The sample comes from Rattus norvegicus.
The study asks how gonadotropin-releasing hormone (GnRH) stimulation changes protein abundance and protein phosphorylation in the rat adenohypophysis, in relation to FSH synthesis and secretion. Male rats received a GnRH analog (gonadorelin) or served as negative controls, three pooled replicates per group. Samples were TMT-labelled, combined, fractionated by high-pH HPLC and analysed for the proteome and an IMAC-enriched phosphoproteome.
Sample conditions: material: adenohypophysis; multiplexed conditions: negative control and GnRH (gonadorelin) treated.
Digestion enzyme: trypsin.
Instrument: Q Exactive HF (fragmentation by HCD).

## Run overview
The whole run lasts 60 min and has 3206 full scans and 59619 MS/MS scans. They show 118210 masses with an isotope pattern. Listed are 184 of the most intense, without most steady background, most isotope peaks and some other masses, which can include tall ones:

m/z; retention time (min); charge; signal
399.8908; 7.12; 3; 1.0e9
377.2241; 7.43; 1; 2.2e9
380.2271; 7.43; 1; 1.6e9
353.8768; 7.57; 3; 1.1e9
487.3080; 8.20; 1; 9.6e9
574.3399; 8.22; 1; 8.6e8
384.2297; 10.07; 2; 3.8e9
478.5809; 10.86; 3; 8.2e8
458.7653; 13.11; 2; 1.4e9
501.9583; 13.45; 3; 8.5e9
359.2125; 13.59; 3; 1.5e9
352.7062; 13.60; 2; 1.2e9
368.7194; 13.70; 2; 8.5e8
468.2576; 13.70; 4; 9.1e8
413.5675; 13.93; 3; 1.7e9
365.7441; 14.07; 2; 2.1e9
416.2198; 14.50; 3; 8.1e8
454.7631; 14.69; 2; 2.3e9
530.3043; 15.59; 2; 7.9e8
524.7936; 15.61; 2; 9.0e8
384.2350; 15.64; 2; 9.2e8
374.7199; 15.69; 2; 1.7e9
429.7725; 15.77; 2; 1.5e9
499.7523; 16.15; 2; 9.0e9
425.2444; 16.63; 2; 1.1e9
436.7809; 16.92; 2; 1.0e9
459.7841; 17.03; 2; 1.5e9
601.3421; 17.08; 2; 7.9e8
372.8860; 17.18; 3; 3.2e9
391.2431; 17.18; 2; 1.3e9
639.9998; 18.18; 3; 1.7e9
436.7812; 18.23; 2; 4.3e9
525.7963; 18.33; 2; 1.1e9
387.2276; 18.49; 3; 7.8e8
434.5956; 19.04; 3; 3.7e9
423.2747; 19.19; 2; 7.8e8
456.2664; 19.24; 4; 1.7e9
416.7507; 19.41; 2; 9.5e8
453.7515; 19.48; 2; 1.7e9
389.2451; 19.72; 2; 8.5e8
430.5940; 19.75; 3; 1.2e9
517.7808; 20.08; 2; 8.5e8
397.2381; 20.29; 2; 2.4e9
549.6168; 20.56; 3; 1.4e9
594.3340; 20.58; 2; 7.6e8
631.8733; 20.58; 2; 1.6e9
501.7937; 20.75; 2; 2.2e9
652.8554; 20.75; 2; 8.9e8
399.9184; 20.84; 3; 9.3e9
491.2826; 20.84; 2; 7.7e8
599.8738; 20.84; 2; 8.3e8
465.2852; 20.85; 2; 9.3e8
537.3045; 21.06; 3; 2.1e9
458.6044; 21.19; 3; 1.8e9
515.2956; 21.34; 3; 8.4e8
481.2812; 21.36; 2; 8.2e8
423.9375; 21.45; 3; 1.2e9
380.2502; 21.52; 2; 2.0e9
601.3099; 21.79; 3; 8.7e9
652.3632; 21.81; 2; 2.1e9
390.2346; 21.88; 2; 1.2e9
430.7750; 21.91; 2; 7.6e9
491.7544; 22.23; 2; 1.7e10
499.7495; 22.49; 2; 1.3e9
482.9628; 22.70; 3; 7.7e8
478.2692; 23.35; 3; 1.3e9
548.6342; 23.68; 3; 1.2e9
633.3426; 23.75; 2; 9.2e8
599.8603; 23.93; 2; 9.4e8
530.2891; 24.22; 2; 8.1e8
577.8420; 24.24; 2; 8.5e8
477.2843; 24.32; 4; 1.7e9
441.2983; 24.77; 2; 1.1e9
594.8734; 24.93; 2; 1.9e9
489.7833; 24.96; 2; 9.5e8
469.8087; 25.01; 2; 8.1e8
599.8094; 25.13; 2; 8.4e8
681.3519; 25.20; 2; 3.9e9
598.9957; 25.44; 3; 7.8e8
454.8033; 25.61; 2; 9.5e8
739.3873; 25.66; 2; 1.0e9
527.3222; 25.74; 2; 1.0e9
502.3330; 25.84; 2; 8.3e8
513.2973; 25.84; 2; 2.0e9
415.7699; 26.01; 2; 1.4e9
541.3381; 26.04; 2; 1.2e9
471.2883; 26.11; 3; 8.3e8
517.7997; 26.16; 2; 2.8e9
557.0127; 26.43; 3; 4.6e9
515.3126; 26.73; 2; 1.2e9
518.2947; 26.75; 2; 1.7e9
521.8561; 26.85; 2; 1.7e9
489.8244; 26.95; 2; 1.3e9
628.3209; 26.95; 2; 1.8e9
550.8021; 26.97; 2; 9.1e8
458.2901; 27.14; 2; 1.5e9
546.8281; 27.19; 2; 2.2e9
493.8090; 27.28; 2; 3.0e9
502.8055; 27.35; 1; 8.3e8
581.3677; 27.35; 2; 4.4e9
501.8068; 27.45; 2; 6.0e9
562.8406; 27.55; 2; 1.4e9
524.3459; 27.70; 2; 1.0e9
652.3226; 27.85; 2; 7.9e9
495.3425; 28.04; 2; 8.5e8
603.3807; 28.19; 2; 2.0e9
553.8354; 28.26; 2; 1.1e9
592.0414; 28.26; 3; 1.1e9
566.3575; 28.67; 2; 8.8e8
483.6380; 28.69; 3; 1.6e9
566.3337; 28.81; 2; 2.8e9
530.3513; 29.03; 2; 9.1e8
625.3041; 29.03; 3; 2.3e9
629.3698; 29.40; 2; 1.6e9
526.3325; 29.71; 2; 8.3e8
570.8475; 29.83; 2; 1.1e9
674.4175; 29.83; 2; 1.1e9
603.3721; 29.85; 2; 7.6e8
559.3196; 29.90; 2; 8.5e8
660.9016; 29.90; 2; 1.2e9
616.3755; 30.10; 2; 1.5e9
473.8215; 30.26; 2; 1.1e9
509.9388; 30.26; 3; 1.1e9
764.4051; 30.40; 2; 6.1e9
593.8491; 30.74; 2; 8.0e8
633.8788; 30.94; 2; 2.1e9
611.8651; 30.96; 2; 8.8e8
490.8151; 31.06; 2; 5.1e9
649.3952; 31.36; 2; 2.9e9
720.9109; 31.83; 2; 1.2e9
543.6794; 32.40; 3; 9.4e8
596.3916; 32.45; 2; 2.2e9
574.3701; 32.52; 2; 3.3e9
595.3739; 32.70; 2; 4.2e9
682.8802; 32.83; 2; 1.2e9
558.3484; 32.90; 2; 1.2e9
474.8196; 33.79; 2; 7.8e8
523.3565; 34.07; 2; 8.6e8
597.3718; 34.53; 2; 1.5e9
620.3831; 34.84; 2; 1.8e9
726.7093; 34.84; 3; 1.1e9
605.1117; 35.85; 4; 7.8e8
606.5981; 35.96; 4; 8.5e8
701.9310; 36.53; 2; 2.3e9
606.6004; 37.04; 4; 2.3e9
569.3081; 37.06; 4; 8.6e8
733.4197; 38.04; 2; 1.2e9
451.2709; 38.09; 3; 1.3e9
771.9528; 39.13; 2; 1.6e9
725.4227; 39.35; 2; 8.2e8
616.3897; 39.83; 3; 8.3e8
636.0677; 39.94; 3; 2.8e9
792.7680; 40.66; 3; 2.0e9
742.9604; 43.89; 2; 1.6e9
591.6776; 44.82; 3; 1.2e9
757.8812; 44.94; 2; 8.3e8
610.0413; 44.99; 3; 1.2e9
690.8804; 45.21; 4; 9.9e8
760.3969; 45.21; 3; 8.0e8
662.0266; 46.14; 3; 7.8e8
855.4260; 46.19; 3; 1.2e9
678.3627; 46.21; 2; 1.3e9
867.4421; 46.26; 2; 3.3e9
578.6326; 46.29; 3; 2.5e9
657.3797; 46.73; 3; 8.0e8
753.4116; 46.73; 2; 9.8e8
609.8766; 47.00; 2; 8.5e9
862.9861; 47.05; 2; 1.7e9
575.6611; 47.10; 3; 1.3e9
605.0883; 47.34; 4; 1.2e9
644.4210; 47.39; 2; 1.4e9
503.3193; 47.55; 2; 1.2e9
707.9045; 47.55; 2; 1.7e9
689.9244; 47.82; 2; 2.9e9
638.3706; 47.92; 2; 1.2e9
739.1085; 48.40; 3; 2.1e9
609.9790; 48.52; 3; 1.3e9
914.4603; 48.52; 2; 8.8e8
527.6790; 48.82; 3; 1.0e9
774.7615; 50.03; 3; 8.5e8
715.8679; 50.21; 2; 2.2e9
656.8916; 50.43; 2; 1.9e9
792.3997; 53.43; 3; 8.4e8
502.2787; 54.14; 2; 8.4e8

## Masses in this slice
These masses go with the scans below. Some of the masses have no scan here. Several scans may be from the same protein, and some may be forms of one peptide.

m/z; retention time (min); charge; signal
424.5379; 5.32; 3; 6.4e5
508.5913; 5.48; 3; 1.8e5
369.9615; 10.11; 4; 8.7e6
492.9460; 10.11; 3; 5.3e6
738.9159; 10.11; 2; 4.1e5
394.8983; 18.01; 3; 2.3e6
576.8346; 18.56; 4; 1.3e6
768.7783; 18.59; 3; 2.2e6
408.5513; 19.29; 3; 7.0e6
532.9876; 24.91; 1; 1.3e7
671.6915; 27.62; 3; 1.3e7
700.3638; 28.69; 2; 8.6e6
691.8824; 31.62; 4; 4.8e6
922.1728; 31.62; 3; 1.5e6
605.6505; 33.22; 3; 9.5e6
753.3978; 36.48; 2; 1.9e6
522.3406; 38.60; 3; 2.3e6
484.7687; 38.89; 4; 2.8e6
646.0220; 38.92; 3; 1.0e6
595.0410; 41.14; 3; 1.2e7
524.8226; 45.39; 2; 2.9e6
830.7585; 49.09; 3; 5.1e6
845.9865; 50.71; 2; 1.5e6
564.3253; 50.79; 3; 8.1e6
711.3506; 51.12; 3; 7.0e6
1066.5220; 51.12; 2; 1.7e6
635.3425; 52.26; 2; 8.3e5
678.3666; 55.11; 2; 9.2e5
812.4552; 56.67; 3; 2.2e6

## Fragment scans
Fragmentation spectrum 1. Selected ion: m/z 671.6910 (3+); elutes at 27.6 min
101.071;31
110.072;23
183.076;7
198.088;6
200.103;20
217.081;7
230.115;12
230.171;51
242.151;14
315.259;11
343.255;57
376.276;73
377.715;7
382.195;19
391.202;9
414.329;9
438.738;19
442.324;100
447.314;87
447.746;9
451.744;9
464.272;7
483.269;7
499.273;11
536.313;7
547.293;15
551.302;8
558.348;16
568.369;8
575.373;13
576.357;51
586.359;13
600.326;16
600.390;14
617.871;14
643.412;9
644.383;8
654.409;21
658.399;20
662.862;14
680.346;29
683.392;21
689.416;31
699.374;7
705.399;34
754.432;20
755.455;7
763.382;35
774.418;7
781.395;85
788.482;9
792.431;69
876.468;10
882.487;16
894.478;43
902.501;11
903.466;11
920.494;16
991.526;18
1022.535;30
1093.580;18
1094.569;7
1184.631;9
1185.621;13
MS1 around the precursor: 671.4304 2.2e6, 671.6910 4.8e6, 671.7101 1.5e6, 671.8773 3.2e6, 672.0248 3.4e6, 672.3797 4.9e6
Fragment ions: 376.276 [y1 +K[TMT6plex]], 447.314 [y2 +A], 576.357 [y3 +E], 705.399 [y4 +E], 792.431 [y5 +S], 920.494 [y6 +Q], 991.526 [y7 +A], 464.272 [b2 +[TMT6plex]-YA], 551.302 [b3 +S], 680.346 [b4 +E], 781.395 [b5 +T], 894.478 [b6 +L], 1022.535 [b7 +Q], 1093.580 [b8 +A], 558.348 [y3-H2O], 774.418 [y5-H2O], 903.466 [y6-NH3], 451.744 [y6-H2O++], 763.382 [b5-H2O], 876.468 [b6-H2O], 200.103 [internal QA], 217.081 [internal SE], 242.151 [internal LQ], 101.071 [Q immonium], 230.171 [cleaved tag]
Candidate sequences:
  [TMT6plex]-YASETLQAQSEEAK[TMT6plex]: firm, 99%
Probable co-eluting peptide: [TMT6plex]-IPGADAQTQNVNQAK[TMT6plex]/3 at m/z 671.71, with 568.369 [b4], 575.373 [y3], 683.392 [b5], 689.416 [y4], 754.432 [b6], 788.482 [y5], 882.487 [b7]

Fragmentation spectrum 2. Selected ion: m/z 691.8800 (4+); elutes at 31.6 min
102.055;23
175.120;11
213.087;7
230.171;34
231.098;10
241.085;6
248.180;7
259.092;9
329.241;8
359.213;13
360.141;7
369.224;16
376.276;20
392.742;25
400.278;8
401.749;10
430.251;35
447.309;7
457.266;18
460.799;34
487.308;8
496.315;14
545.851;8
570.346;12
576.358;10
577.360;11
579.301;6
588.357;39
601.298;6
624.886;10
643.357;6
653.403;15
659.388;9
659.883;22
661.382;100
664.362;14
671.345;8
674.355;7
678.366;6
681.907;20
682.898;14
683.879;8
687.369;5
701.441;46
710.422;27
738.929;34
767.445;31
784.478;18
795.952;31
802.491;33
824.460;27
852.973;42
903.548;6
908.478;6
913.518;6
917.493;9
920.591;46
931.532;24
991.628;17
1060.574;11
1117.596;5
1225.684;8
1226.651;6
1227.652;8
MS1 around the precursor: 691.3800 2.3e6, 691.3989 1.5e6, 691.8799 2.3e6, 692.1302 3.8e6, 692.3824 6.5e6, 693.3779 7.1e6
Fragment ions: 175.120 [y1 +R], 369.224 [y3 +PP], 920.591 [y6 +PPK[TMT6plex]], 460.799 [y6++], 991.628 [y7 +A], 496.315 [y7++], 545.851 [y8++ +V], 624.886 [y10++ +GT], 653.403 [y11++ +G], 681.907 [y12++ +G], 710.422 [y13++ +G], 738.929 [y14++ +G], 767.445 [y15++ +G], 795.952 [y16++ +G], 824.460 [y17++ +G], 852.973 [y18++ +G], 917.493 [y19++ +E], 329.241 [b1 +[TMT6plex]-V], 400.278 [b2 +A], 487.308 [b3 +S], 588.357 [b4 +T], 701.441 [b5 +L], 802.491 [b6 +T], 931.532 [b7 +E], 1060.574 [b8 +E], 1117.596 [b9 +G], 570.346 [b4-H2O], 784.478 [b6-H2O], 913.518 [b7-H2O], 213.087 [internal TE-H2O], 231.098 [internal TE], 259.092 [internal EE], 360.141 [internal TEE], 102.055 [E immonium], 230.171 [cleaved tag]
Candidate sequences:
  [TMT6plex]-VASTLTEEGGGGGGGGGTVAPPK[TMT6plex]PPR: firm, 99%

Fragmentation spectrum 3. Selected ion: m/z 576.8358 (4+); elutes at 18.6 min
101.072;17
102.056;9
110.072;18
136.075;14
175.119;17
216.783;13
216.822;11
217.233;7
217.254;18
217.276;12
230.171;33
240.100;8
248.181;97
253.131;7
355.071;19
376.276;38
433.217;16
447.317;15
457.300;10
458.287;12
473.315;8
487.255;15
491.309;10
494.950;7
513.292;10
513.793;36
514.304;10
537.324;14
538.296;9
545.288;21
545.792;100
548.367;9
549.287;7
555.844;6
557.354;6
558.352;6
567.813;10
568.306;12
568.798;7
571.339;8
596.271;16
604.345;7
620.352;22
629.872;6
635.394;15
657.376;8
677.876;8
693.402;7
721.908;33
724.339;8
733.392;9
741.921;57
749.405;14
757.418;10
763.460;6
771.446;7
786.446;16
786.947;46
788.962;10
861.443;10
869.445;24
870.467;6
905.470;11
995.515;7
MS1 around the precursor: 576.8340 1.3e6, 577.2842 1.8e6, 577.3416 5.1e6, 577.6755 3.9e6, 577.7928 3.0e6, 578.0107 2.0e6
Fragment ions: 376.276 [y1 +K[TMT6plex]], 447.317 [y2 +A], 548.367 [y3 +T], 635.394 [y4 +S], 763.460 [y5 +Q], 567.813 [y10++], 537.324 [b7++], 693.402 [b11++], 721.908 [b12++ +G], 771.446 [b13++ +V], 620.352 [b9-H2O++], 870.467 [b15-NH3++], 101.072 [Q immonium], 230.171 [cleaved tag]
Candidate sequences:
  [TMT6plex]-K[TMT6plex]TGSPGSPSAGGVQSTAK[TMT6plex]: firm, 99%

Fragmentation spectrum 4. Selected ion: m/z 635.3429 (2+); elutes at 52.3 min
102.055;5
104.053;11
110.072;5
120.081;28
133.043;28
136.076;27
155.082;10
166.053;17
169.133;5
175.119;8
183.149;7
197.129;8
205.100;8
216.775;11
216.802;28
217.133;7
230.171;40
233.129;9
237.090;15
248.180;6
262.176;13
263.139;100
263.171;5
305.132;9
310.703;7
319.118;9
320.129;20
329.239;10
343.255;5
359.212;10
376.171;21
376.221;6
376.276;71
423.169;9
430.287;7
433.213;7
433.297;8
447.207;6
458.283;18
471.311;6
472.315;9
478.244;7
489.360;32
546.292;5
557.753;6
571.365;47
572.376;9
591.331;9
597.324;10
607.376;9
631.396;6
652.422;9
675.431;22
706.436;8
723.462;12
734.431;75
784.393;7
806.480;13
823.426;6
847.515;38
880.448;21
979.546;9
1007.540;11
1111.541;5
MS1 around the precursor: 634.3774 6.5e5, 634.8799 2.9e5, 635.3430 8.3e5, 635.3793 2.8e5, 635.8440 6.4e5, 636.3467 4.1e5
Fragment ions: 263.139 [y2 +PF], 423.169 [y3 +C[Carbamidomethyl]], 359.212 [b1 +[TMT6plex]-E], 458.283 [b2 +V], 571.365 [b3 +I], 734.431 [b4 +Y], 847.515 [b5 +I], 1007.540 [b6 +C[Carbamidomethyl]], 430.287 [a2], 706.436 [a4], 979.546 [a6], 376.221 [internal VIY], 102.055 [E immonium], 120.081 [F immonium], 133.043 [C(cam) immonium], 136.076 [Y immonium], 230.171 [cleaved tag]
Candidate sequences:
  [TMT6plex]-EVIYIC[Carbamidomethyl]PF: firm, 98%

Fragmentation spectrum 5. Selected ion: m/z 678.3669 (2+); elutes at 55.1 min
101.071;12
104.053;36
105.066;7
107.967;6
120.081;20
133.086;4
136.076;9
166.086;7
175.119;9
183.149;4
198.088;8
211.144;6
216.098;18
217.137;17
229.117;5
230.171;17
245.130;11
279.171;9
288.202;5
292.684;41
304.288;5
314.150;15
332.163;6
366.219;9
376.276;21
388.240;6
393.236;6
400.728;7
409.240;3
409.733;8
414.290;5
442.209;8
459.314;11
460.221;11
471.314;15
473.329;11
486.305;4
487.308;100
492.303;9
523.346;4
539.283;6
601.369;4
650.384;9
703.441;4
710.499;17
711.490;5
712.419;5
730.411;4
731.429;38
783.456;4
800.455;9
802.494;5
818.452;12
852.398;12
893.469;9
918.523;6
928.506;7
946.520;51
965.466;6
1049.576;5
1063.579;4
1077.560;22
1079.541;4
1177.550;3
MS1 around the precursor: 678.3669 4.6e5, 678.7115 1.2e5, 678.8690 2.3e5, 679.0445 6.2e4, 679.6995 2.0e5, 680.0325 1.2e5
Fragment ions: 166.086 [y1 +F], 279.171 [y2 +I], 388.240 [b2 +[TMT6plex]-TG], 487.308 [b3 +V], 731.429 [b5 +PF], 946.520 [b7 +SQ], 1077.560 [b8 +M], 852.398 [y7-NH3], 800.455 [b6-H2O], 928.506 [b7-H2O], 459.314 [a3], 918.523 [a7], 198.088 [internal SQ-H2O], 216.098 [internal SQ], 245.130 [internal PF], 314.150 [internal PFS-H2O], 332.163 [internal PFS], 460.221 [internal PFSQ], 101.071 [Q immonium], 104.053 [M immonium], 120.081 [F immonium], 230.171 [cleaved tag]
Candidate sequences:
  [TMT6plex]-TGVPFSQMIF: firm, 99%

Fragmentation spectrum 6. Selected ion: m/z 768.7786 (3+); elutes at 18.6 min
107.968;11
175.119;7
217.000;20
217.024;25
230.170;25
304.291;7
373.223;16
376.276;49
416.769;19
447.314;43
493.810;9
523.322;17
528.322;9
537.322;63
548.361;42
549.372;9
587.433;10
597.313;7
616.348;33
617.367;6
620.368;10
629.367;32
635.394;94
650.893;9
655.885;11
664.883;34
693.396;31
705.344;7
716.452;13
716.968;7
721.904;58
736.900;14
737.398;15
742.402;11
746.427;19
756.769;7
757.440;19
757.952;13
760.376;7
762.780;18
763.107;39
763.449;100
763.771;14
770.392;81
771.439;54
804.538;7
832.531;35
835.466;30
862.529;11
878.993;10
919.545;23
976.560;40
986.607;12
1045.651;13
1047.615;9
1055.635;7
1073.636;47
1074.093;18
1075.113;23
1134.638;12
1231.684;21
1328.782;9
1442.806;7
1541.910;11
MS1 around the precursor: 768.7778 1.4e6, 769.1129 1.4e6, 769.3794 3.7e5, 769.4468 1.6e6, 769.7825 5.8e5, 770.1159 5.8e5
Same neutral mass as scan 3, in a different charge state and at about the same time. Recurring here: scan 3's b11++, b12++, b13++, y1, y2, y3, y4 and y5.
Fragment ions: 376.276 [y1 +K[TMT6plex]], 447.314 [y2 +A], 548.361 [y3 +T], 635.394 [y4 +S], 763.449 [y5 +Q], 862.529 [y6 +V], 919.545 [y7 +G], 976.560 [y8 +G], 1047.615 [y9 +A], 1134.638 [y10 +S], 1231.684 [y11 +P], 616.348 [y11++], 736.900 [y14++ +PGS], 587.433 [b1 +[TMT6plex]-K[TMT6plex]], 832.531 [b4 +TGS], 416.769 [b4++], 986.607 [b6 +PG], 493.810 [b6++], 1073.636 [b7 +S], 537.322 [b7++], 629.367 [b9++ +PS], 664.883 [b10++ +A], 693.396 [b11++ +G], 1442.806 [b12 +G], 721.904 [b12++], 771.439 [b13++ +V], 835.466 [b14++ +Q], 878.993 [b15++ +S], 746.427 [y5-NH3], 373.223 [y5-H2O++], 1055.635 [b7-H2O], 528.322 [b7-H2O++], 620.368 [b9-H2O++], 655.885 [b10-H2O++], 804.538 [a4], 762.780 [prec-H2O+++], 763.107 [prec-NH3+++], 230.170 [cleaved tag], 737.398 [y14++ isotope]
Candidate sequences:
  [TMT6plex]-K[TMT6plex]TGSPGSPSAGGVQSTAK[TMT6plex]: firm, 99%

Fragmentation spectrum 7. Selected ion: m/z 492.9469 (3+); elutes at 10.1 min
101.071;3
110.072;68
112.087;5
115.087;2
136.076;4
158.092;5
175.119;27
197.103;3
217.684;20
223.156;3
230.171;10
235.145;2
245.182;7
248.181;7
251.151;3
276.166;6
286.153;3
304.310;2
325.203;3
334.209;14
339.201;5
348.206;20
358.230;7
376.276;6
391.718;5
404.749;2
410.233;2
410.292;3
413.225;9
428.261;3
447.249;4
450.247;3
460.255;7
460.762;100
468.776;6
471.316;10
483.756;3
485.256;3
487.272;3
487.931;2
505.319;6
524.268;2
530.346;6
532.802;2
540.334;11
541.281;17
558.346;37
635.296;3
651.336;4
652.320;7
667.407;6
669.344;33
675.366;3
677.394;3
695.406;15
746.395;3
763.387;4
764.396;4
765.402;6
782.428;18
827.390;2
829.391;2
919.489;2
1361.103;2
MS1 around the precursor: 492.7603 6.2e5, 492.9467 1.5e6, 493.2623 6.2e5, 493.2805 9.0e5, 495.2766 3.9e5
Fragment ions: 175.119 [y1 +R], 276.166 [y2 +T], 413.225 [y3 +H], 541.281 [y4 +Q], 669.344 [y5 +Q], 782.428 [y6 +L], 391.718 [y6++], 919.489 [y7 +H], 358.230 [b1 +[TMT6plex]-Q], 471.316 [b2 +L], 558.346 [b3 +S], 695.406 [b4 +H], 348.206 [b4++], 404.749 [b5++ +L], 468.776 [b6++ +Q], 532.802 [b7++ +Q], 158.092 [y1-NH3], 651.336 [y5-H2O], 652.320 [y5-NH3], 765.402 [y6-NH3], 540.334 [b3-H2O], 677.394 [b4-H2O], 339.201 [b4-H2O++], 530.346 [a3], 667.407 [a4], 487.272 [prec-NH3+++], 223.156 [internal HL-CO], 251.151 [internal HL], 101.071 [Q immonium], 110.072 [H immonium], 112.087 [R-NH3 immonium], 230.171 [cleaved tag]
Candidate sequences:
  [TMT6plex]-QLSHLQQHTR: firm, 99%

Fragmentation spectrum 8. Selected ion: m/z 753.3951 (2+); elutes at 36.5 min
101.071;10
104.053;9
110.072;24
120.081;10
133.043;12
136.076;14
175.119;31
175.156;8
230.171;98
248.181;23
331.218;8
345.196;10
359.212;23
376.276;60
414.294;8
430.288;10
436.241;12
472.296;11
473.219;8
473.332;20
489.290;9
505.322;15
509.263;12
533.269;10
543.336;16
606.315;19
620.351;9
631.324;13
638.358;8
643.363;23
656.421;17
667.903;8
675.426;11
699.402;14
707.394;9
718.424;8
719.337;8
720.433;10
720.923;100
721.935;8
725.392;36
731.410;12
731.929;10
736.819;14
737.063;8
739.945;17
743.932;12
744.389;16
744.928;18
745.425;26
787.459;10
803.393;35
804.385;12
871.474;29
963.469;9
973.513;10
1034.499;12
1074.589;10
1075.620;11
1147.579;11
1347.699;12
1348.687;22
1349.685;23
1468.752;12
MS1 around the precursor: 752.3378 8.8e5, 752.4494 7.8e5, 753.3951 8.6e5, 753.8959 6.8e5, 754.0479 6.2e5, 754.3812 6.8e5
Fragment ions: 175.119 [y1 +R], 533.269 [y4 +TQE], 719.337 [y6 +GE], 963.469 [y8 +LM], 1034.499 [y9 +A], 1147.579 [y10 +L], 359.212 [b1 +[TMT6plex]-E], 472.296 [b2 +L], 543.336 [b3 +A], 656.421 [b4 +L], 787.459 [b5 +M], 973.513 [b7 +GE], 1074.589 [b8 +T], 473.219 [y8-H2O++], 331.218 [a1], 744.389 [prec-H2O++], 101.071 [Q immonium], 104.053 [M immonium], 230.171 [cleaved tag]
Candidate sequences:
  [TMT6plex]-ELALMGETQER: firm, 99%

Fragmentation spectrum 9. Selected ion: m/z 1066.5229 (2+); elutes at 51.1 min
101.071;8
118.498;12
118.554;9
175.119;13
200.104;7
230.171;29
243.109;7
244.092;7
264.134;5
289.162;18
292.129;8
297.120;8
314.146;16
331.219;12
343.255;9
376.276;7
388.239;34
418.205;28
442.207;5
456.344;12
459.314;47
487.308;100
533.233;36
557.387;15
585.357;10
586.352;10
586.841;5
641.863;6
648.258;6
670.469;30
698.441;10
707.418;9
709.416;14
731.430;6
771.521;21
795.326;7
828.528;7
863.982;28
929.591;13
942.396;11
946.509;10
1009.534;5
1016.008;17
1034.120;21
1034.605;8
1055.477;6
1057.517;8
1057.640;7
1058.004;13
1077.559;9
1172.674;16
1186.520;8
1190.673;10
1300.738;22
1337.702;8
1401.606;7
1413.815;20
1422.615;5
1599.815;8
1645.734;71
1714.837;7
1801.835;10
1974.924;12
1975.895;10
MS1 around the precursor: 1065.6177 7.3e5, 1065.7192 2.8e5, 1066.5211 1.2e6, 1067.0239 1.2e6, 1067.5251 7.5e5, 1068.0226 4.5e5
Relative to scan 5, this peptide measures about 776.31 Da heavier. The peaks in common include that scan's b2, b3, b5 and b8. Shifted by that mass: that scan's y1 to 942.396 (y7 here), y2 to 1055.477 (y8 here).
Fragment ions: 175.119 [y1 +R], 289.162 [y2 +N], 418.205 [y3 +E], 533.233 [y4 +D], 648.258 [y5 +D], 795.326 [y6 +F], 942.396 [y7 +F], 1055.477 [y8 +I], 1186.520 [y9 +M], 1401.606 [y11 +SQ], 1645.734 [y13 +PF], 1801.835 [y15 +GV], 331.219 [b1 +[TMT6plex]-T], 388.239 [b2 +G], 487.308 [b3 +V], 731.430 [b5 +PF], 1077.559 [b8 +SQM], 1337.702 [b10 +IF], 1599.815 [b12 +FD], 1714.837 [b13 +D], 459.314 [a3], 1057.517 [prec-H2O++], 1058.004 [prec-NH3++], 244.092 [internal EN], 101.071 [Q immonium], 230.171 [cleaved tag]
Candidate sequences:
  [TMT6plex]-TGVPFSQMIFFDDENR: firm, 99%

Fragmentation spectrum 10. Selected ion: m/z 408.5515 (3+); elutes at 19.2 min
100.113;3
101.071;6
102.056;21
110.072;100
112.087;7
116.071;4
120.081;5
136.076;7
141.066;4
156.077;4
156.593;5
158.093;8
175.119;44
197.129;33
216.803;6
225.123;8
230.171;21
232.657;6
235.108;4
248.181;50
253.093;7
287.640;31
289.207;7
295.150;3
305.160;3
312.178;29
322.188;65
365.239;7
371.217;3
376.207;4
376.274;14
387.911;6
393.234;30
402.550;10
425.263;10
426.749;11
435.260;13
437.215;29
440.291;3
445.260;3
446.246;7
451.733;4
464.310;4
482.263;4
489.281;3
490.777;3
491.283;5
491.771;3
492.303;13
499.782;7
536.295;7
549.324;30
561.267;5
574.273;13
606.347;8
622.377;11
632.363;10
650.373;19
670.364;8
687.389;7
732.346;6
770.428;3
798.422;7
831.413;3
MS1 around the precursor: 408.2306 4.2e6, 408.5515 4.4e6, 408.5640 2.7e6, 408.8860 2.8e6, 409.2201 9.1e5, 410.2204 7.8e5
Fragment ions: 175.119 [y1 +R], 322.188 [y2 +F], 437.215 [y3 +D], 574.273 [y4 +H], 287.640 [y4++], 732.346 [y6 +GT], 831.413 [y7 +V], 393.234 [b1 +[TMT6plex]-Y], 492.303 [b2 +V], 549.324 [b3 +G], 650.373 [b4 +T], 451.733 [b6++ +HD], 158.093 [y1-NH3], 305.160 [y2-NH3], 632.363 [b4-H2O], 365.239 [a1], 464.310 [a2], 622.377 [a4], 402.550 [prec-H2O+++], 253.093 [internal HD], 110.072 [H immonium], 112.087 [R-NH3 immonium], 120.081 [F immonium], 136.076 [Y immonium], 230.171 [cleaved tag]
Candidate sequences:
  [TMT6plex]-YVGTHDFR: firm, 99%

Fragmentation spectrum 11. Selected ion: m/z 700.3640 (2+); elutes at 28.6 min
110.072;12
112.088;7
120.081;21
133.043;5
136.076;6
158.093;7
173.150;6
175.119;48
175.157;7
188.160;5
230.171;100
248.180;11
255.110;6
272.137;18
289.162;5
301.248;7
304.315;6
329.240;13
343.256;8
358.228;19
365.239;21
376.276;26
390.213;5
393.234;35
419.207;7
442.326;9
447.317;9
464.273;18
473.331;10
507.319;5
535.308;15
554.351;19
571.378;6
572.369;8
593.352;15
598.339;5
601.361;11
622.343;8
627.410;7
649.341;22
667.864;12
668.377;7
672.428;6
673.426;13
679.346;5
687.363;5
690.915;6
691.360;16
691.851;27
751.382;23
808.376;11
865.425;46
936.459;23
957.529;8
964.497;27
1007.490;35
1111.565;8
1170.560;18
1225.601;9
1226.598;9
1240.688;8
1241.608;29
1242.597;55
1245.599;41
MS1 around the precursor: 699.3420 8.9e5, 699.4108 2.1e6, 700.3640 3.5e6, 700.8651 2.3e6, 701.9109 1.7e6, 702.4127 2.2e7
Fragment ions: 175.119 [y1 +R], 289.162 [y2 +N], 649.341 [y5 +NVF], 936.459 [y8 +ASE], 1007.490 [y9 +A], 393.234 [b1 +[TMT6plex]-Y], 464.273 [b2 +A], 535.308 [b3 +A], 622.343 [b4 +S], 751.382 [b5 +E], 865.425 [b6 +N], 964.497 [b7 +V], 1111.565 [b8 +F], 1225.601 [b9 +N], 158.093 [y1-NH3], 272.137 [y2-NH3], 419.207 [y3-NH3], 365.239 [a1], 507.319 [a3], 691.360 [prec-H2O++], 691.851 [prec-NH3++], 112.088 [R-NH3 immonium], 120.081 [F immonium], 136.076 [Y immonium], 230.171 [cleaved tag], 1226.598 [b9 isotope]
Candidate sequences:
  [TMT6plex]-YAASENVFNR: firm, 99%

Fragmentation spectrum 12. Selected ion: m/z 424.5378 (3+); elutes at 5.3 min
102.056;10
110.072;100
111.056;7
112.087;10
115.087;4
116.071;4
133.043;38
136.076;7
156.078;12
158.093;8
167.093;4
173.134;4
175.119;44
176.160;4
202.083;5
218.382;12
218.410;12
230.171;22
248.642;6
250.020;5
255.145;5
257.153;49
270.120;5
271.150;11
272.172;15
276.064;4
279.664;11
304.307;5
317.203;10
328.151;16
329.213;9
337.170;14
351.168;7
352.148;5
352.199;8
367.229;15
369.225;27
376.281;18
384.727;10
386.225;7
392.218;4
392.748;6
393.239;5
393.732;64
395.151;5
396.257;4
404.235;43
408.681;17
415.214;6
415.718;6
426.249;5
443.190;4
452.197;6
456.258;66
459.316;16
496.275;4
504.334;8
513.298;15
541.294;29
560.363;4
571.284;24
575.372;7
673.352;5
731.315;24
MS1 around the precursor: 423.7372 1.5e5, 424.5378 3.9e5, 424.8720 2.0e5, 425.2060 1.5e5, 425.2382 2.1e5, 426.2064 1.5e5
Fragment ions: 175.119 [y1 +R], 272.172 [y2 +P], 369.225 [y3 +P], 456.258 [y4 +S], 571.284 [y5 +D], 731.315 [y6 +C[Carbamidomethyl]], 317.203 [b1 +[TMT6plex]-S], 404.235 [b2 +S], 541.294 [b3 +H], 271.150 [b3++], 351.168 [b4++ +C[Carbamidomethyl]], 408.681 [b5++ +D], 452.197 [b6++ +S], 158.093 [y1-NH3], 255.145 [y2-NH3], 352.199 [y3-NH3], 386.225 [b2-H2O], 443.190 [b6-H2O++], 513.298 [a3], 276.064 [internal C[Carbamidomethyl]D], 110.072 [H immonium], 112.087 [R-NH3 immonium], 133.043 [C(cam) immonium], 230.171 [cleaved tag]
Candidate sequences:
  [TMT6plex]-SSHC[Carbamidomethyl]DSPPR: firm, 99%

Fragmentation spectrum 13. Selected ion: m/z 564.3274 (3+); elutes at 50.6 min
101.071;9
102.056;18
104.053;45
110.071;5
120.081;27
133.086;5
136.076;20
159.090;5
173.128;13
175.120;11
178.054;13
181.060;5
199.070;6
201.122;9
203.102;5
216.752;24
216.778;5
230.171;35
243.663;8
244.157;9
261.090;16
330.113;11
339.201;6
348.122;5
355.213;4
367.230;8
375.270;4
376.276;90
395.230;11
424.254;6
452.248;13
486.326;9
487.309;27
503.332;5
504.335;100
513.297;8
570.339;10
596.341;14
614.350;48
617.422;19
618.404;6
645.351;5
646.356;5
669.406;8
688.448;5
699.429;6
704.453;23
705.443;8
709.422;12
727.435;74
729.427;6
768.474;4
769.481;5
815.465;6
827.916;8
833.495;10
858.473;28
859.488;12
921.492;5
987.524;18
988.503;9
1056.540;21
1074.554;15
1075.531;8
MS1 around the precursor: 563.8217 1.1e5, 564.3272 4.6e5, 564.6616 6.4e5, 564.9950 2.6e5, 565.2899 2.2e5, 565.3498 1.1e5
Fragment ions: 376.276 [y1 +K[TMT6plex]], 504.335 [y2 +Q], 617.422 [y3 +L], 704.453 [y4 +S], 833.495 [y5 +E], 513.297 [b2 +[TMT6plex]-PW], 614.350 [b3 +T], 727.435 [b4 +I], 858.473 [b5 +M], 987.524 [b6 +E], 1074.554 [b7 +S], 486.326 [y2-H2O], 487.309 [y2-NH3], 244.157 [y2-NH3++], 596.341 [b3-H2O], 709.422 [b4-H2O], 1056.540 [b7-H2O], 173.128 [internal SL-CO], 201.122 [internal SL], 261.090 [internal ME], 330.113 [internal MES-H2O], 348.122 [internal MES], 101.071 [Q immonium], 102.056 [E immonium], 104.053 [M immonium], 159.090 [W immonium], 230.171 [cleaved tag]
Candidate sequences:
  [TMT6plex]-PWTIMESLQK[TMT6plex]: firm, 99%

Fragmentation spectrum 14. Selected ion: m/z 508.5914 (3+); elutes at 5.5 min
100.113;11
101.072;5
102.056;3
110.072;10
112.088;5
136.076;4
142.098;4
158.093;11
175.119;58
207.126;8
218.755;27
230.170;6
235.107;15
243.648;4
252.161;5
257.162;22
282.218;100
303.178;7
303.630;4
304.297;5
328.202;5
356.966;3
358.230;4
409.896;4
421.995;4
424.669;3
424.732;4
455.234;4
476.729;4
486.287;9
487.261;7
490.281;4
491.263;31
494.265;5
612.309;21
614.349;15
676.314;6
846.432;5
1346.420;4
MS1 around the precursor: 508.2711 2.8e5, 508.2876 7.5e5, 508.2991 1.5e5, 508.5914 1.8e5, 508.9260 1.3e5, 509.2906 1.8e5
Fragment ions: 175.119 [y1 +R], 303.178 [y2 +Q], 676.314 [y5 +PM[Oxidation]E], 358.230 [b1 +[TMT6plex]-Q], 486.287 [b2 +Q], 614.349 [b3 +Q], 424.732 [b5++ +PH], 158.093 [y1-NH3], 612.309 [y5-CH4SO], 487.261 [prec-CH4SO+++], 101.072 [Q immonium], 102.056 [E immonium], 110.072 [H immonium], 112.088 [R-NH3 immonium], 230.170 [cleaved tag]
Candidate sequences:
  [TMT6plex]-QQQPHPM[Oxidation]EQR: firm, 99%

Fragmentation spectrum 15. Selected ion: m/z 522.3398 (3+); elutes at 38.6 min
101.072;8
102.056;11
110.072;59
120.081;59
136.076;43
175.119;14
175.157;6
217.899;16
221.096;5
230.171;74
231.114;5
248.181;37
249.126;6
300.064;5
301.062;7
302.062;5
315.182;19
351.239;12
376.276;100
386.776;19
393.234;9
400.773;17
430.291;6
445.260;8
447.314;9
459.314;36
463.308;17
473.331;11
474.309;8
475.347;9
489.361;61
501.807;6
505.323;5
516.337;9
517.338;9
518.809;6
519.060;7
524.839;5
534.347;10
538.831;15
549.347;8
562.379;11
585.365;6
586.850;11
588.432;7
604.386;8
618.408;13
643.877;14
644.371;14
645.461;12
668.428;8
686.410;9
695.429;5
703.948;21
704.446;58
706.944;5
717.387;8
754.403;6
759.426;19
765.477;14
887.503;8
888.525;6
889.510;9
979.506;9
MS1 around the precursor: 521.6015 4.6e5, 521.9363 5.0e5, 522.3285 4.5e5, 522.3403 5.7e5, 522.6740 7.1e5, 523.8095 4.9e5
Fragment ions: 376.276 [y1 +K[TMT6plex]], 489.361 [y2 +L], 618.408 [y3 +E], 765.477 [y4 +F], 351.239 [b2++ +[TMT6plex]-K[TMT6plex]N], 400.773 [b3++ +V], 474.309 [b4++ +F], 538.831 [b5++ +E], 586.850 [b6-NH3++], 516.337 [prec-H2O+++], 102.056 [E immonium], 120.081 [F immonium], 230.171 [cleaved tag]
Candidate sequences:
  [TMT6plex]-K[TMT6plex]NVFELK[TMT6plex]: firm, 98%

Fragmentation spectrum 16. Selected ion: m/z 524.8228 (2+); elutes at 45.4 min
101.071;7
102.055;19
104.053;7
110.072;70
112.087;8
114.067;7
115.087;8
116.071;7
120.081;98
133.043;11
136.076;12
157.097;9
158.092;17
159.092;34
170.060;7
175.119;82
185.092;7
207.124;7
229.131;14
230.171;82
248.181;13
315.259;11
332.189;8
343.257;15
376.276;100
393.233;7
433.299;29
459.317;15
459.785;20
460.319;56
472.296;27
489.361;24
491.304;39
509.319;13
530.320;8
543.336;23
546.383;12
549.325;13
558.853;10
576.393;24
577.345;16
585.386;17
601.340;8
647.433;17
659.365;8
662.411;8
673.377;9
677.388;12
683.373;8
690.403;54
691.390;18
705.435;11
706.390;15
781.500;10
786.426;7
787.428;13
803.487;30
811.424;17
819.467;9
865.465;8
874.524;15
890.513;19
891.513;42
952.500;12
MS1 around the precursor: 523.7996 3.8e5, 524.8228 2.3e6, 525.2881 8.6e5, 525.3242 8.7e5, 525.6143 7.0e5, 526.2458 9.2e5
Fragment ions: 175.119 [y1 +R], 577.345 [y5], 706.390 [y6 +E], 343.257 [b1 +[TMT6plex]-L], 472.296 [b2 +E], 543.336 [b3 +A], 690.403 [b4 +F], 803.487 [b5 +L], 874.524 [b6 +A], 158.092 [y1-NH3], 229.131 [y2-NH3], 315.259 [a1], 662.411 [a4], 102.055 [E immonium], 112.087 [R-NH3 immonium], 120.081 [F immonium], 230.171 [cleaved tag]
Candidate sequences:
  [TMT6plex]-LEAFLAR: firm, 98%

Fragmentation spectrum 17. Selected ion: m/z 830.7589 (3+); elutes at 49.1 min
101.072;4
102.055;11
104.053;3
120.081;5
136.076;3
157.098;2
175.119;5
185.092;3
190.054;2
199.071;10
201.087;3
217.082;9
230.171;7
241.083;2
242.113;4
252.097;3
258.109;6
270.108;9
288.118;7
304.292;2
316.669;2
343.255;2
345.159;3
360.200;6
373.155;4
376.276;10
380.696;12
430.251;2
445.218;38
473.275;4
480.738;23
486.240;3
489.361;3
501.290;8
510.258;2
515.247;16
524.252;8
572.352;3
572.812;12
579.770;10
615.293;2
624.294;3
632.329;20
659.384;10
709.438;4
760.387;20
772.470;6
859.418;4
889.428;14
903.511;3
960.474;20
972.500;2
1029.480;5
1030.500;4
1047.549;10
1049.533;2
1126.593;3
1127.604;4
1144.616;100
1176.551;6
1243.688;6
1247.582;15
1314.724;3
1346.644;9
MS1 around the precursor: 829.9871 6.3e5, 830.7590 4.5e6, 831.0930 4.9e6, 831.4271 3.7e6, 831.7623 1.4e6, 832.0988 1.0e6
Fragment ions: 175.119 [y1 +R], 360.200 [y3 +GQ], 572.352 [y5 +VL], 659.384 [y6 +S], 772.470 [y7 +L], 903.511 [y8 +M], 1144.616 [y11 +PSG], 572.812 [y11++], 1243.688 [y12 +V], 1314.724 [y13 +A], 430.251 [b2 +[TMT6plex]-AE], 501.290 [b3 +A], 632.329 [b4 +M], 760.387 [b5 +Q], 889.428 [b6 +E], 960.474 [b7 +A], 1176.551 [b9 +SE], 1247.582 [b10 +A], 1346.644 [b11 +V], 1029.480 [b8-H2O], 157.098 [internal PS-CO], 185.092 [internal PS], 199.071 [internal SE-H2O], 201.087 [internal EA], 217.082 [internal SE], 242.113 [internal PSG], 258.109 [internal QE], 270.108 [internal EAS-H2O], 288.118 [internal EAS], 373.155 [internal PSGM], 486.240 [internal PSGML], 101.072 [Q immonium], 102.055 [E immonium], 104.053 [M immonium], 230.171 [cleaved tag]
Candidate sequences:
  [TMT6plex]-AEAMQEASEAVPSGMLSVLGQR: firm, 99%

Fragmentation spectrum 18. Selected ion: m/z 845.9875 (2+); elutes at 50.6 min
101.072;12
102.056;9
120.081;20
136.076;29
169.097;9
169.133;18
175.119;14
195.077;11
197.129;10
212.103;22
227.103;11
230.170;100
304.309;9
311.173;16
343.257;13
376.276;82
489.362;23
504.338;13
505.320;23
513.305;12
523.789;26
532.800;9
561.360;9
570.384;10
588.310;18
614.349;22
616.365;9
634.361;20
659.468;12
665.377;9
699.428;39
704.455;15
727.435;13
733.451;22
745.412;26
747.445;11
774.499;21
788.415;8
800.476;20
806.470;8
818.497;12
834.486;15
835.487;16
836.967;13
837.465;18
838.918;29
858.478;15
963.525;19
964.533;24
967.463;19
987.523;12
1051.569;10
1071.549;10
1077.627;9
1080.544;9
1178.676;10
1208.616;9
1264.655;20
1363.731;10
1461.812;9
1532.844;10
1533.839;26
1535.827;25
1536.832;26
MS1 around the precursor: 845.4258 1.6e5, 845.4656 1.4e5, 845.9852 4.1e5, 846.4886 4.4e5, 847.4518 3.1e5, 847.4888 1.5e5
The same neutral mass as scan 13, at another charge and at about the same time. Recurring here: that scan's b2, b3, b4, b5, b6, y1, y2 and y4.
Fragment ions: 376.276 [y1 +K[TMT6plex]], 504.338 [y2 +Q], 704.455 [y4 +SL], 964.533 [y6 +ME], 1077.627 [y7 +I], 1178.676 [y8 +T], 513.305 [b2 +[TMT6plex]-PW], 614.349 [b3 +T], 727.435 [b4 +I], 858.478 [b5 +M], 987.523 [b6 +E], 836.967 [prec-H2O++], 837.465 [prec-NH3++], 101.072 [Q immonium], 102.056 [E immonium], 230.170 [cleaved tag]
Candidate sequences:
  [TMT6plex]-PWTIMESLQK[TMT6plex]: firm, 99%

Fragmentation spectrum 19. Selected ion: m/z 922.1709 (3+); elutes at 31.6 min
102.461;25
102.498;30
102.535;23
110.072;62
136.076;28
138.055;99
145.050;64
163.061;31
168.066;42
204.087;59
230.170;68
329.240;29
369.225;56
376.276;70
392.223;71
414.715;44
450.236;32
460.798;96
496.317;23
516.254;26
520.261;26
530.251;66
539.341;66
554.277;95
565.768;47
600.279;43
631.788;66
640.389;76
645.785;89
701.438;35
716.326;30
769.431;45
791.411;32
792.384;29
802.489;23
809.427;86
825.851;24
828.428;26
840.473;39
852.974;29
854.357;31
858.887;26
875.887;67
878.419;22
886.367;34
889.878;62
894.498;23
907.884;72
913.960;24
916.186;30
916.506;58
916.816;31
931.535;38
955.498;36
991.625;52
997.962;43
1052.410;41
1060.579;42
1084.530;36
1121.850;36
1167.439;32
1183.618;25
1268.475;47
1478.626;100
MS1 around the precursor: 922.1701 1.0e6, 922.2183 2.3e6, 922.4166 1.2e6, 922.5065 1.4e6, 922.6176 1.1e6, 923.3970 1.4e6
The same neutral mass as scan 2, in a different charge state and at about the same time. The peaks in common include that scan's b6, b7, b8, y3, y6++, y7, y7++ and y18++.
Fragment ions: 369.225 [y3 +PPR], 460.798 [y6++ +PPK[TMT6plex]], 991.625 [y7 +A], 496.317 [y7++], 852.974 [y18++], 329.240 [b1 +[TMT6plex]-V], 701.438 [b5], 802.489 [b6 +T], 931.535 [b7 +E], 1060.579 [b8 +E], 916.506 [prec-NH3+++], 230.170 [cleaved tag]
Candidate sequences:
  [TMT6plex]-VASTLTEEGGGGGGGGGTVAPPK[TMT6plex]PPR: good, 90%

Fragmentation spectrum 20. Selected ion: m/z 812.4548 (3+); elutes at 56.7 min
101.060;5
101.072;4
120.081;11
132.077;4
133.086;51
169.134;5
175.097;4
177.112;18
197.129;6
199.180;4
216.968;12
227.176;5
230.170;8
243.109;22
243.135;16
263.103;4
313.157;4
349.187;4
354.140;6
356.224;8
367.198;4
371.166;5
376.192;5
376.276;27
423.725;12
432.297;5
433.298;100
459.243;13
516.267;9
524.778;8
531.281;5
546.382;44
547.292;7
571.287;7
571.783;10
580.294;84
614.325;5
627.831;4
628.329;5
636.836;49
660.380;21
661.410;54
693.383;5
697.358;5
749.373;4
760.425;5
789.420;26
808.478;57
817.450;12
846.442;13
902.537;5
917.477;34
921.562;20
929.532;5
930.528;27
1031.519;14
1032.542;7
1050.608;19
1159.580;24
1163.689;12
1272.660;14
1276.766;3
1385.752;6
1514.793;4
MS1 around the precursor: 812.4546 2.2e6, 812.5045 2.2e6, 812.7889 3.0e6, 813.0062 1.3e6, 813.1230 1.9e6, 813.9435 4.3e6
Fragment ions: 376.276 [y1 +K[TMT6plex]], 433.298 [y2 +G], 546.382 [y3 +L], 661.410 [y4 +D], 808.478 [y5 +F], 921.562 [y6 +L], 1050.608 [y7 +E], 1163.689 [y8 +L], 1276.766 [y9 +L], 547.292 [b3 +[TMT6plex]-TSE], 660.380 [b4 +I], 789.420 [b5 +E], 846.442 [b6 +G], 917.477 [b7 +A], 1031.519 [b8 +N], 1159.580 [b9 +Q], 1272.660 [b10 +L], 1385.752 [b11 +L], 1514.793 [b12 +E], 199.180 [internal LL-CO], 227.176 [internal LL], 243.109 [internal NQ], 243.135 [internal EI], 263.103 [internal FD], 371.166 [internal GANQ], 101.072 [Q immonium], 120.081 [F immonium], 230.170 [cleaved tag]
Candidate sequences:
  [TMT6plex]-TSEIEGANQLLELFDLGK[TMT6plex]: firm, 99%

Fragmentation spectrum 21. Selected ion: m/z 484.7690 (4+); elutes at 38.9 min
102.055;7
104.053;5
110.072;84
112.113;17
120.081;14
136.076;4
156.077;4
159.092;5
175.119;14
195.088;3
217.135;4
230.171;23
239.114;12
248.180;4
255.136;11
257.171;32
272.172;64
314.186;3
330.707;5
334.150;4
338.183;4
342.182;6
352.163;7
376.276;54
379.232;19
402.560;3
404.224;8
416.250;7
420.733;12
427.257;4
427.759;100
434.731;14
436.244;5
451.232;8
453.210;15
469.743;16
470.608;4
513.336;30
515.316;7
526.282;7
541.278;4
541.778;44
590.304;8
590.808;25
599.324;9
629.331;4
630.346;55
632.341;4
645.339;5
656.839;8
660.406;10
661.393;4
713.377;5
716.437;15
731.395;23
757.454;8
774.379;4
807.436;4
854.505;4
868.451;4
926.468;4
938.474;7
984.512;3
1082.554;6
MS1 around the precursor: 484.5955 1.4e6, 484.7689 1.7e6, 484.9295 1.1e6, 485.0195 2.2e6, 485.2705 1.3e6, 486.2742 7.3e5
Fragment ions: 376.276 [y1 +K[TMT6plex]], 513.336 [y2 +H], 257.171 [y2++], 660.406 [y3 +F], 330.707 [y3++], 757.454 [y4 +P], 379.232 [y4++], 854.505 [y5 +P], 427.759 [y5++], 402.560 [y8+++ +HVD], 436.244 [y9+++ +T], 416.250 [b1 +[TMT6plex]-W], 515.316 [b2 +V], 630.346 [b3 +D], 731.395 [b4 +T], 868.451 [b5 +H], 434.731 [b5++], 1082.554 [b7 +VD], 541.778 [b7++], 590.304 [b8++ +P], 713.377 [b4-H2O], 239.114 [internal TH], 338.183 [internal THV], 342.182 [internal PPF], 352.163 [internal HVD], 453.210 [internal VDTH], 110.072 [H immonium], 120.081 [F immonium], 159.092 [W immonium], 230.171 [cleaved tag]
Candidate sequences:
  [TMT6plex]-WVDTHVDPPFHK[TMT6plex]: firm, 99%

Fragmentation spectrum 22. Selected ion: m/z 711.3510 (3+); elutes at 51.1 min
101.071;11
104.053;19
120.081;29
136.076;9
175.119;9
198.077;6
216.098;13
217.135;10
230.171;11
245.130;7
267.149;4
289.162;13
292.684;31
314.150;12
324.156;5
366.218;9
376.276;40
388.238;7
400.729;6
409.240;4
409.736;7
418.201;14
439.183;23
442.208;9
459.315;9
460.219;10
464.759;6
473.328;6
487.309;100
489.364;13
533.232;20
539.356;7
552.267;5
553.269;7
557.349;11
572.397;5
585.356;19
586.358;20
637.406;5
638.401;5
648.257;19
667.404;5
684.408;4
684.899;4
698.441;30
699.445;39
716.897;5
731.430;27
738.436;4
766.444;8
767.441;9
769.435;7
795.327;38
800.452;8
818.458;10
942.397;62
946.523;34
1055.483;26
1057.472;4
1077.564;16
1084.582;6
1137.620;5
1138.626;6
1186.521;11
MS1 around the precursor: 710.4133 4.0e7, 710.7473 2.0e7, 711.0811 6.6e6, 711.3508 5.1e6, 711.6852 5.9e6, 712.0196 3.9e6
The same neutral mass as scan 9, at another charge and at about the same time. Shared peaks include that scan's y2, y3, y4, y5, y6, y7, y8 and y9.
Fragment ions: 175.119 [y1 +R], 289.162 [y2 +N], 418.201 [y3 +E], 533.232 [y4 +D], 648.257 [y5 +D], 795.327 [y6 +F], 942.397 [y7 +F], 1055.483 [y8 +I], 1186.521 [y9 +M], 388.238 [b2 +[TMT6plex]-TG], 487.309 [b3 +V], 731.430 [b5 +PF], 818.458 [b6 +S], 946.523 [b7 +Q], 1077.564 [b8 +M], 800.452 [b6-H2O], 459.315 [a3], 216.098 [internal SQ], 217.135 [internal PF-CO], 245.130 [internal PF], 460.219 [internal PFSQ], 101.071 [Q immonium], 104.053 [M immonium], 120.081 [F immonium], 230.171 [cleaved tag]
Candidate sequences:
  [TMT6plex]-TGVPFSQMIFFDDENR: firm, 99%

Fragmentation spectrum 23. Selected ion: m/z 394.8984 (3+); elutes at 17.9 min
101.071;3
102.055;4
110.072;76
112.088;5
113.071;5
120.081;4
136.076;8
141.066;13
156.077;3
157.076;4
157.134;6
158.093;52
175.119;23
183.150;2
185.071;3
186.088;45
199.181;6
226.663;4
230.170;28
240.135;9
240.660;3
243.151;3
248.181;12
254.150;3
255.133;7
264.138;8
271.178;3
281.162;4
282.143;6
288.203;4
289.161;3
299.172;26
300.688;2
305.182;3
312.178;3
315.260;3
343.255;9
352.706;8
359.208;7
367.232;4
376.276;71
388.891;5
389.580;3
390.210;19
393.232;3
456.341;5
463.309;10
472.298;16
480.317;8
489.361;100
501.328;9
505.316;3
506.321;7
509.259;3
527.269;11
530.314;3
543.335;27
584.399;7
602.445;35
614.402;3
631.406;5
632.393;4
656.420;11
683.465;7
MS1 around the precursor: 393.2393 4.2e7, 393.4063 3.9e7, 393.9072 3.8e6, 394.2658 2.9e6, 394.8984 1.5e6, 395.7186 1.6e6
Fragment ions: 175.119 [y1 +R], 289.161 [y2 +N], 390.210 [y3 +T], 527.269 [y4 +H], 264.138 [y4++], 472.298 [b2 +[TMT6plex]-EI], 543.335 [b3 +A], 656.420 [b4 +L], 158.093 [y1-NH3], 509.259 [y4-H2O], 255.133 [y4-H2O++], 388.891 [prec-H2O+++], 102.055 [E immonium], 110.072 [H immonium], 112.088 [R-NH3 immonium], 230.170 [cleaved tag]
Candidate sequences:
  [TMT6plex]-EIALHTNR: firm, 99%

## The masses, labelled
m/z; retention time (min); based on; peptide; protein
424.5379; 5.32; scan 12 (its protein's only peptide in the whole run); [TMT6plex]-SSHC[Carbamidomethyl]DSPPR; Bnip3 (rests on one peptide)
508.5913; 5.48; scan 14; [TMT6plex]-QQQPHPM[Oxidation]EQR; Mtm1 (or a close relative)
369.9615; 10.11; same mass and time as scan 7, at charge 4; [TMT6plex]-QLSHLQQHTR; Znf384
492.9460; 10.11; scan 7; [TMT6plex]-QLSHLQQHTR; Znf384
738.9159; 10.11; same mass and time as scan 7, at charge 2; [TMT6plex]-QLSHLQQHTR; Znf384
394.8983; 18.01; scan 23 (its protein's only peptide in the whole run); [TMT6plex]-EIALHTNR; Egflam (rests on one peptide)
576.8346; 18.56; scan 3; [TMT6plex]-K[TMT6plex]TGSPGSPSAGGVQSTAK[TMT6plex]; Dync1li2
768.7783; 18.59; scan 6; [TMT6plex]-K[TMT6plex]TGSPGSPSAGGVQSTAK[TMT6plex]; Dync1li2
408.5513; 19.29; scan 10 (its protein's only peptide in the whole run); [TMT6plex]-YVGTHDFR; Pus3 (rests on one peptide)
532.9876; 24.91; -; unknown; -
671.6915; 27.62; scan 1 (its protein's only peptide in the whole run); [TMT6plex]-YASETLQAQSEEAK[TMT6plex]; Isy1 (rests on one peptide)
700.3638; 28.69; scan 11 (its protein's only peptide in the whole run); [TMT6plex]-YAASENVFNR; Ppp4r1 (rests on one peptide)
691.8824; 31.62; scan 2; [TMT6plex]-VASTLTEEGGGGGGGGGTVAPPK[TMT6plex]PPR; Znf384
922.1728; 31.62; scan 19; [TMT6plex]-VASTLTEEGGGGGGGGGTVAPPK[TMT6plex]PPR; Znf384
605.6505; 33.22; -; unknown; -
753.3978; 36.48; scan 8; [TMT6plex]-ELALMGETQER; Psd
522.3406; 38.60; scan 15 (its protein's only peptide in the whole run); [TMT6plex]-K[TMT6plex]NVFELK[TMT6plex]; Arhgap12 (rests on one peptide)
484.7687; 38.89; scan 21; [TMT6plex]-WVDTHVDPPFHK[TMT6plex]; Mdp1
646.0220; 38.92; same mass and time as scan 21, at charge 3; [TMT6plex]-WVDTHVDPPFHK[TMT6plex]; Mdp1
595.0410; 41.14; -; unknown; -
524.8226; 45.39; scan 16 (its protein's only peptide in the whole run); [TMT6plex]-LEAFLAR; Zfyve27 (rests on one peptide)
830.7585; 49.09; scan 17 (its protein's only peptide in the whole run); [TMT6plex]-AEAMQEASEAVPSGMLSVLGQR; Mcat (rests on one peptide)
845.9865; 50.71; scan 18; [TMT6plex]-PWTIMESLQK[TMT6plex]; Dync1li2
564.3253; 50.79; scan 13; [TMT6plex]-PWTIMESLQK[TMT6plex]; Dync1li2
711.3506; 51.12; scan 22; [TMT6plex]-TGVPFSQMIFFDDENR; Mdp1
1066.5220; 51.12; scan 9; [TMT6plex]-TGVPFSQMIFFDDENR; Mdp1
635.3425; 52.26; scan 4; [TMT6plex]-EVIYIC[Carbamidomethyl]PF; Mtm1 (or a close relative)
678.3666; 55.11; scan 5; [TMT6plex]-TGVPFSQMIF; Mdp1
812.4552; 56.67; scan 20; [TMT6plex]-TSEIEGANQLLELFDLGK[TMT6plex]; Mdp1

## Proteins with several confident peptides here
- Scans 2, 7 and 19: 2 peptides of Zinc finger protein 384 (Znf384, Q9EQJ4). These scans cover residues 168-193 and 296-305 of its 579 residues.
- Scans 3, 6, 13 and 18: 2 peptides of Cytoplasmic dynein 1 light intermediate chain 2 (Dync1li2, Q62698). These scans cover residues 142-151 and 426-443 of its 497 residues.
- Scans 4 and 14: 2 peptides of Isoform 2 of Myotubularin (Mtm1, Q6AXQ4-2). These scans cover residues 48-55 and 547-556 of its 603 residues. Each could also come from a close relative.
- Scans 5, 9, 20, 21 and 22: 4 peptides of Magnesium-dependent phosphatase 1 (Mdp1, D4A4U3). These scans cover residues 20-31, 71-88 and 111-126 of its 236 residues.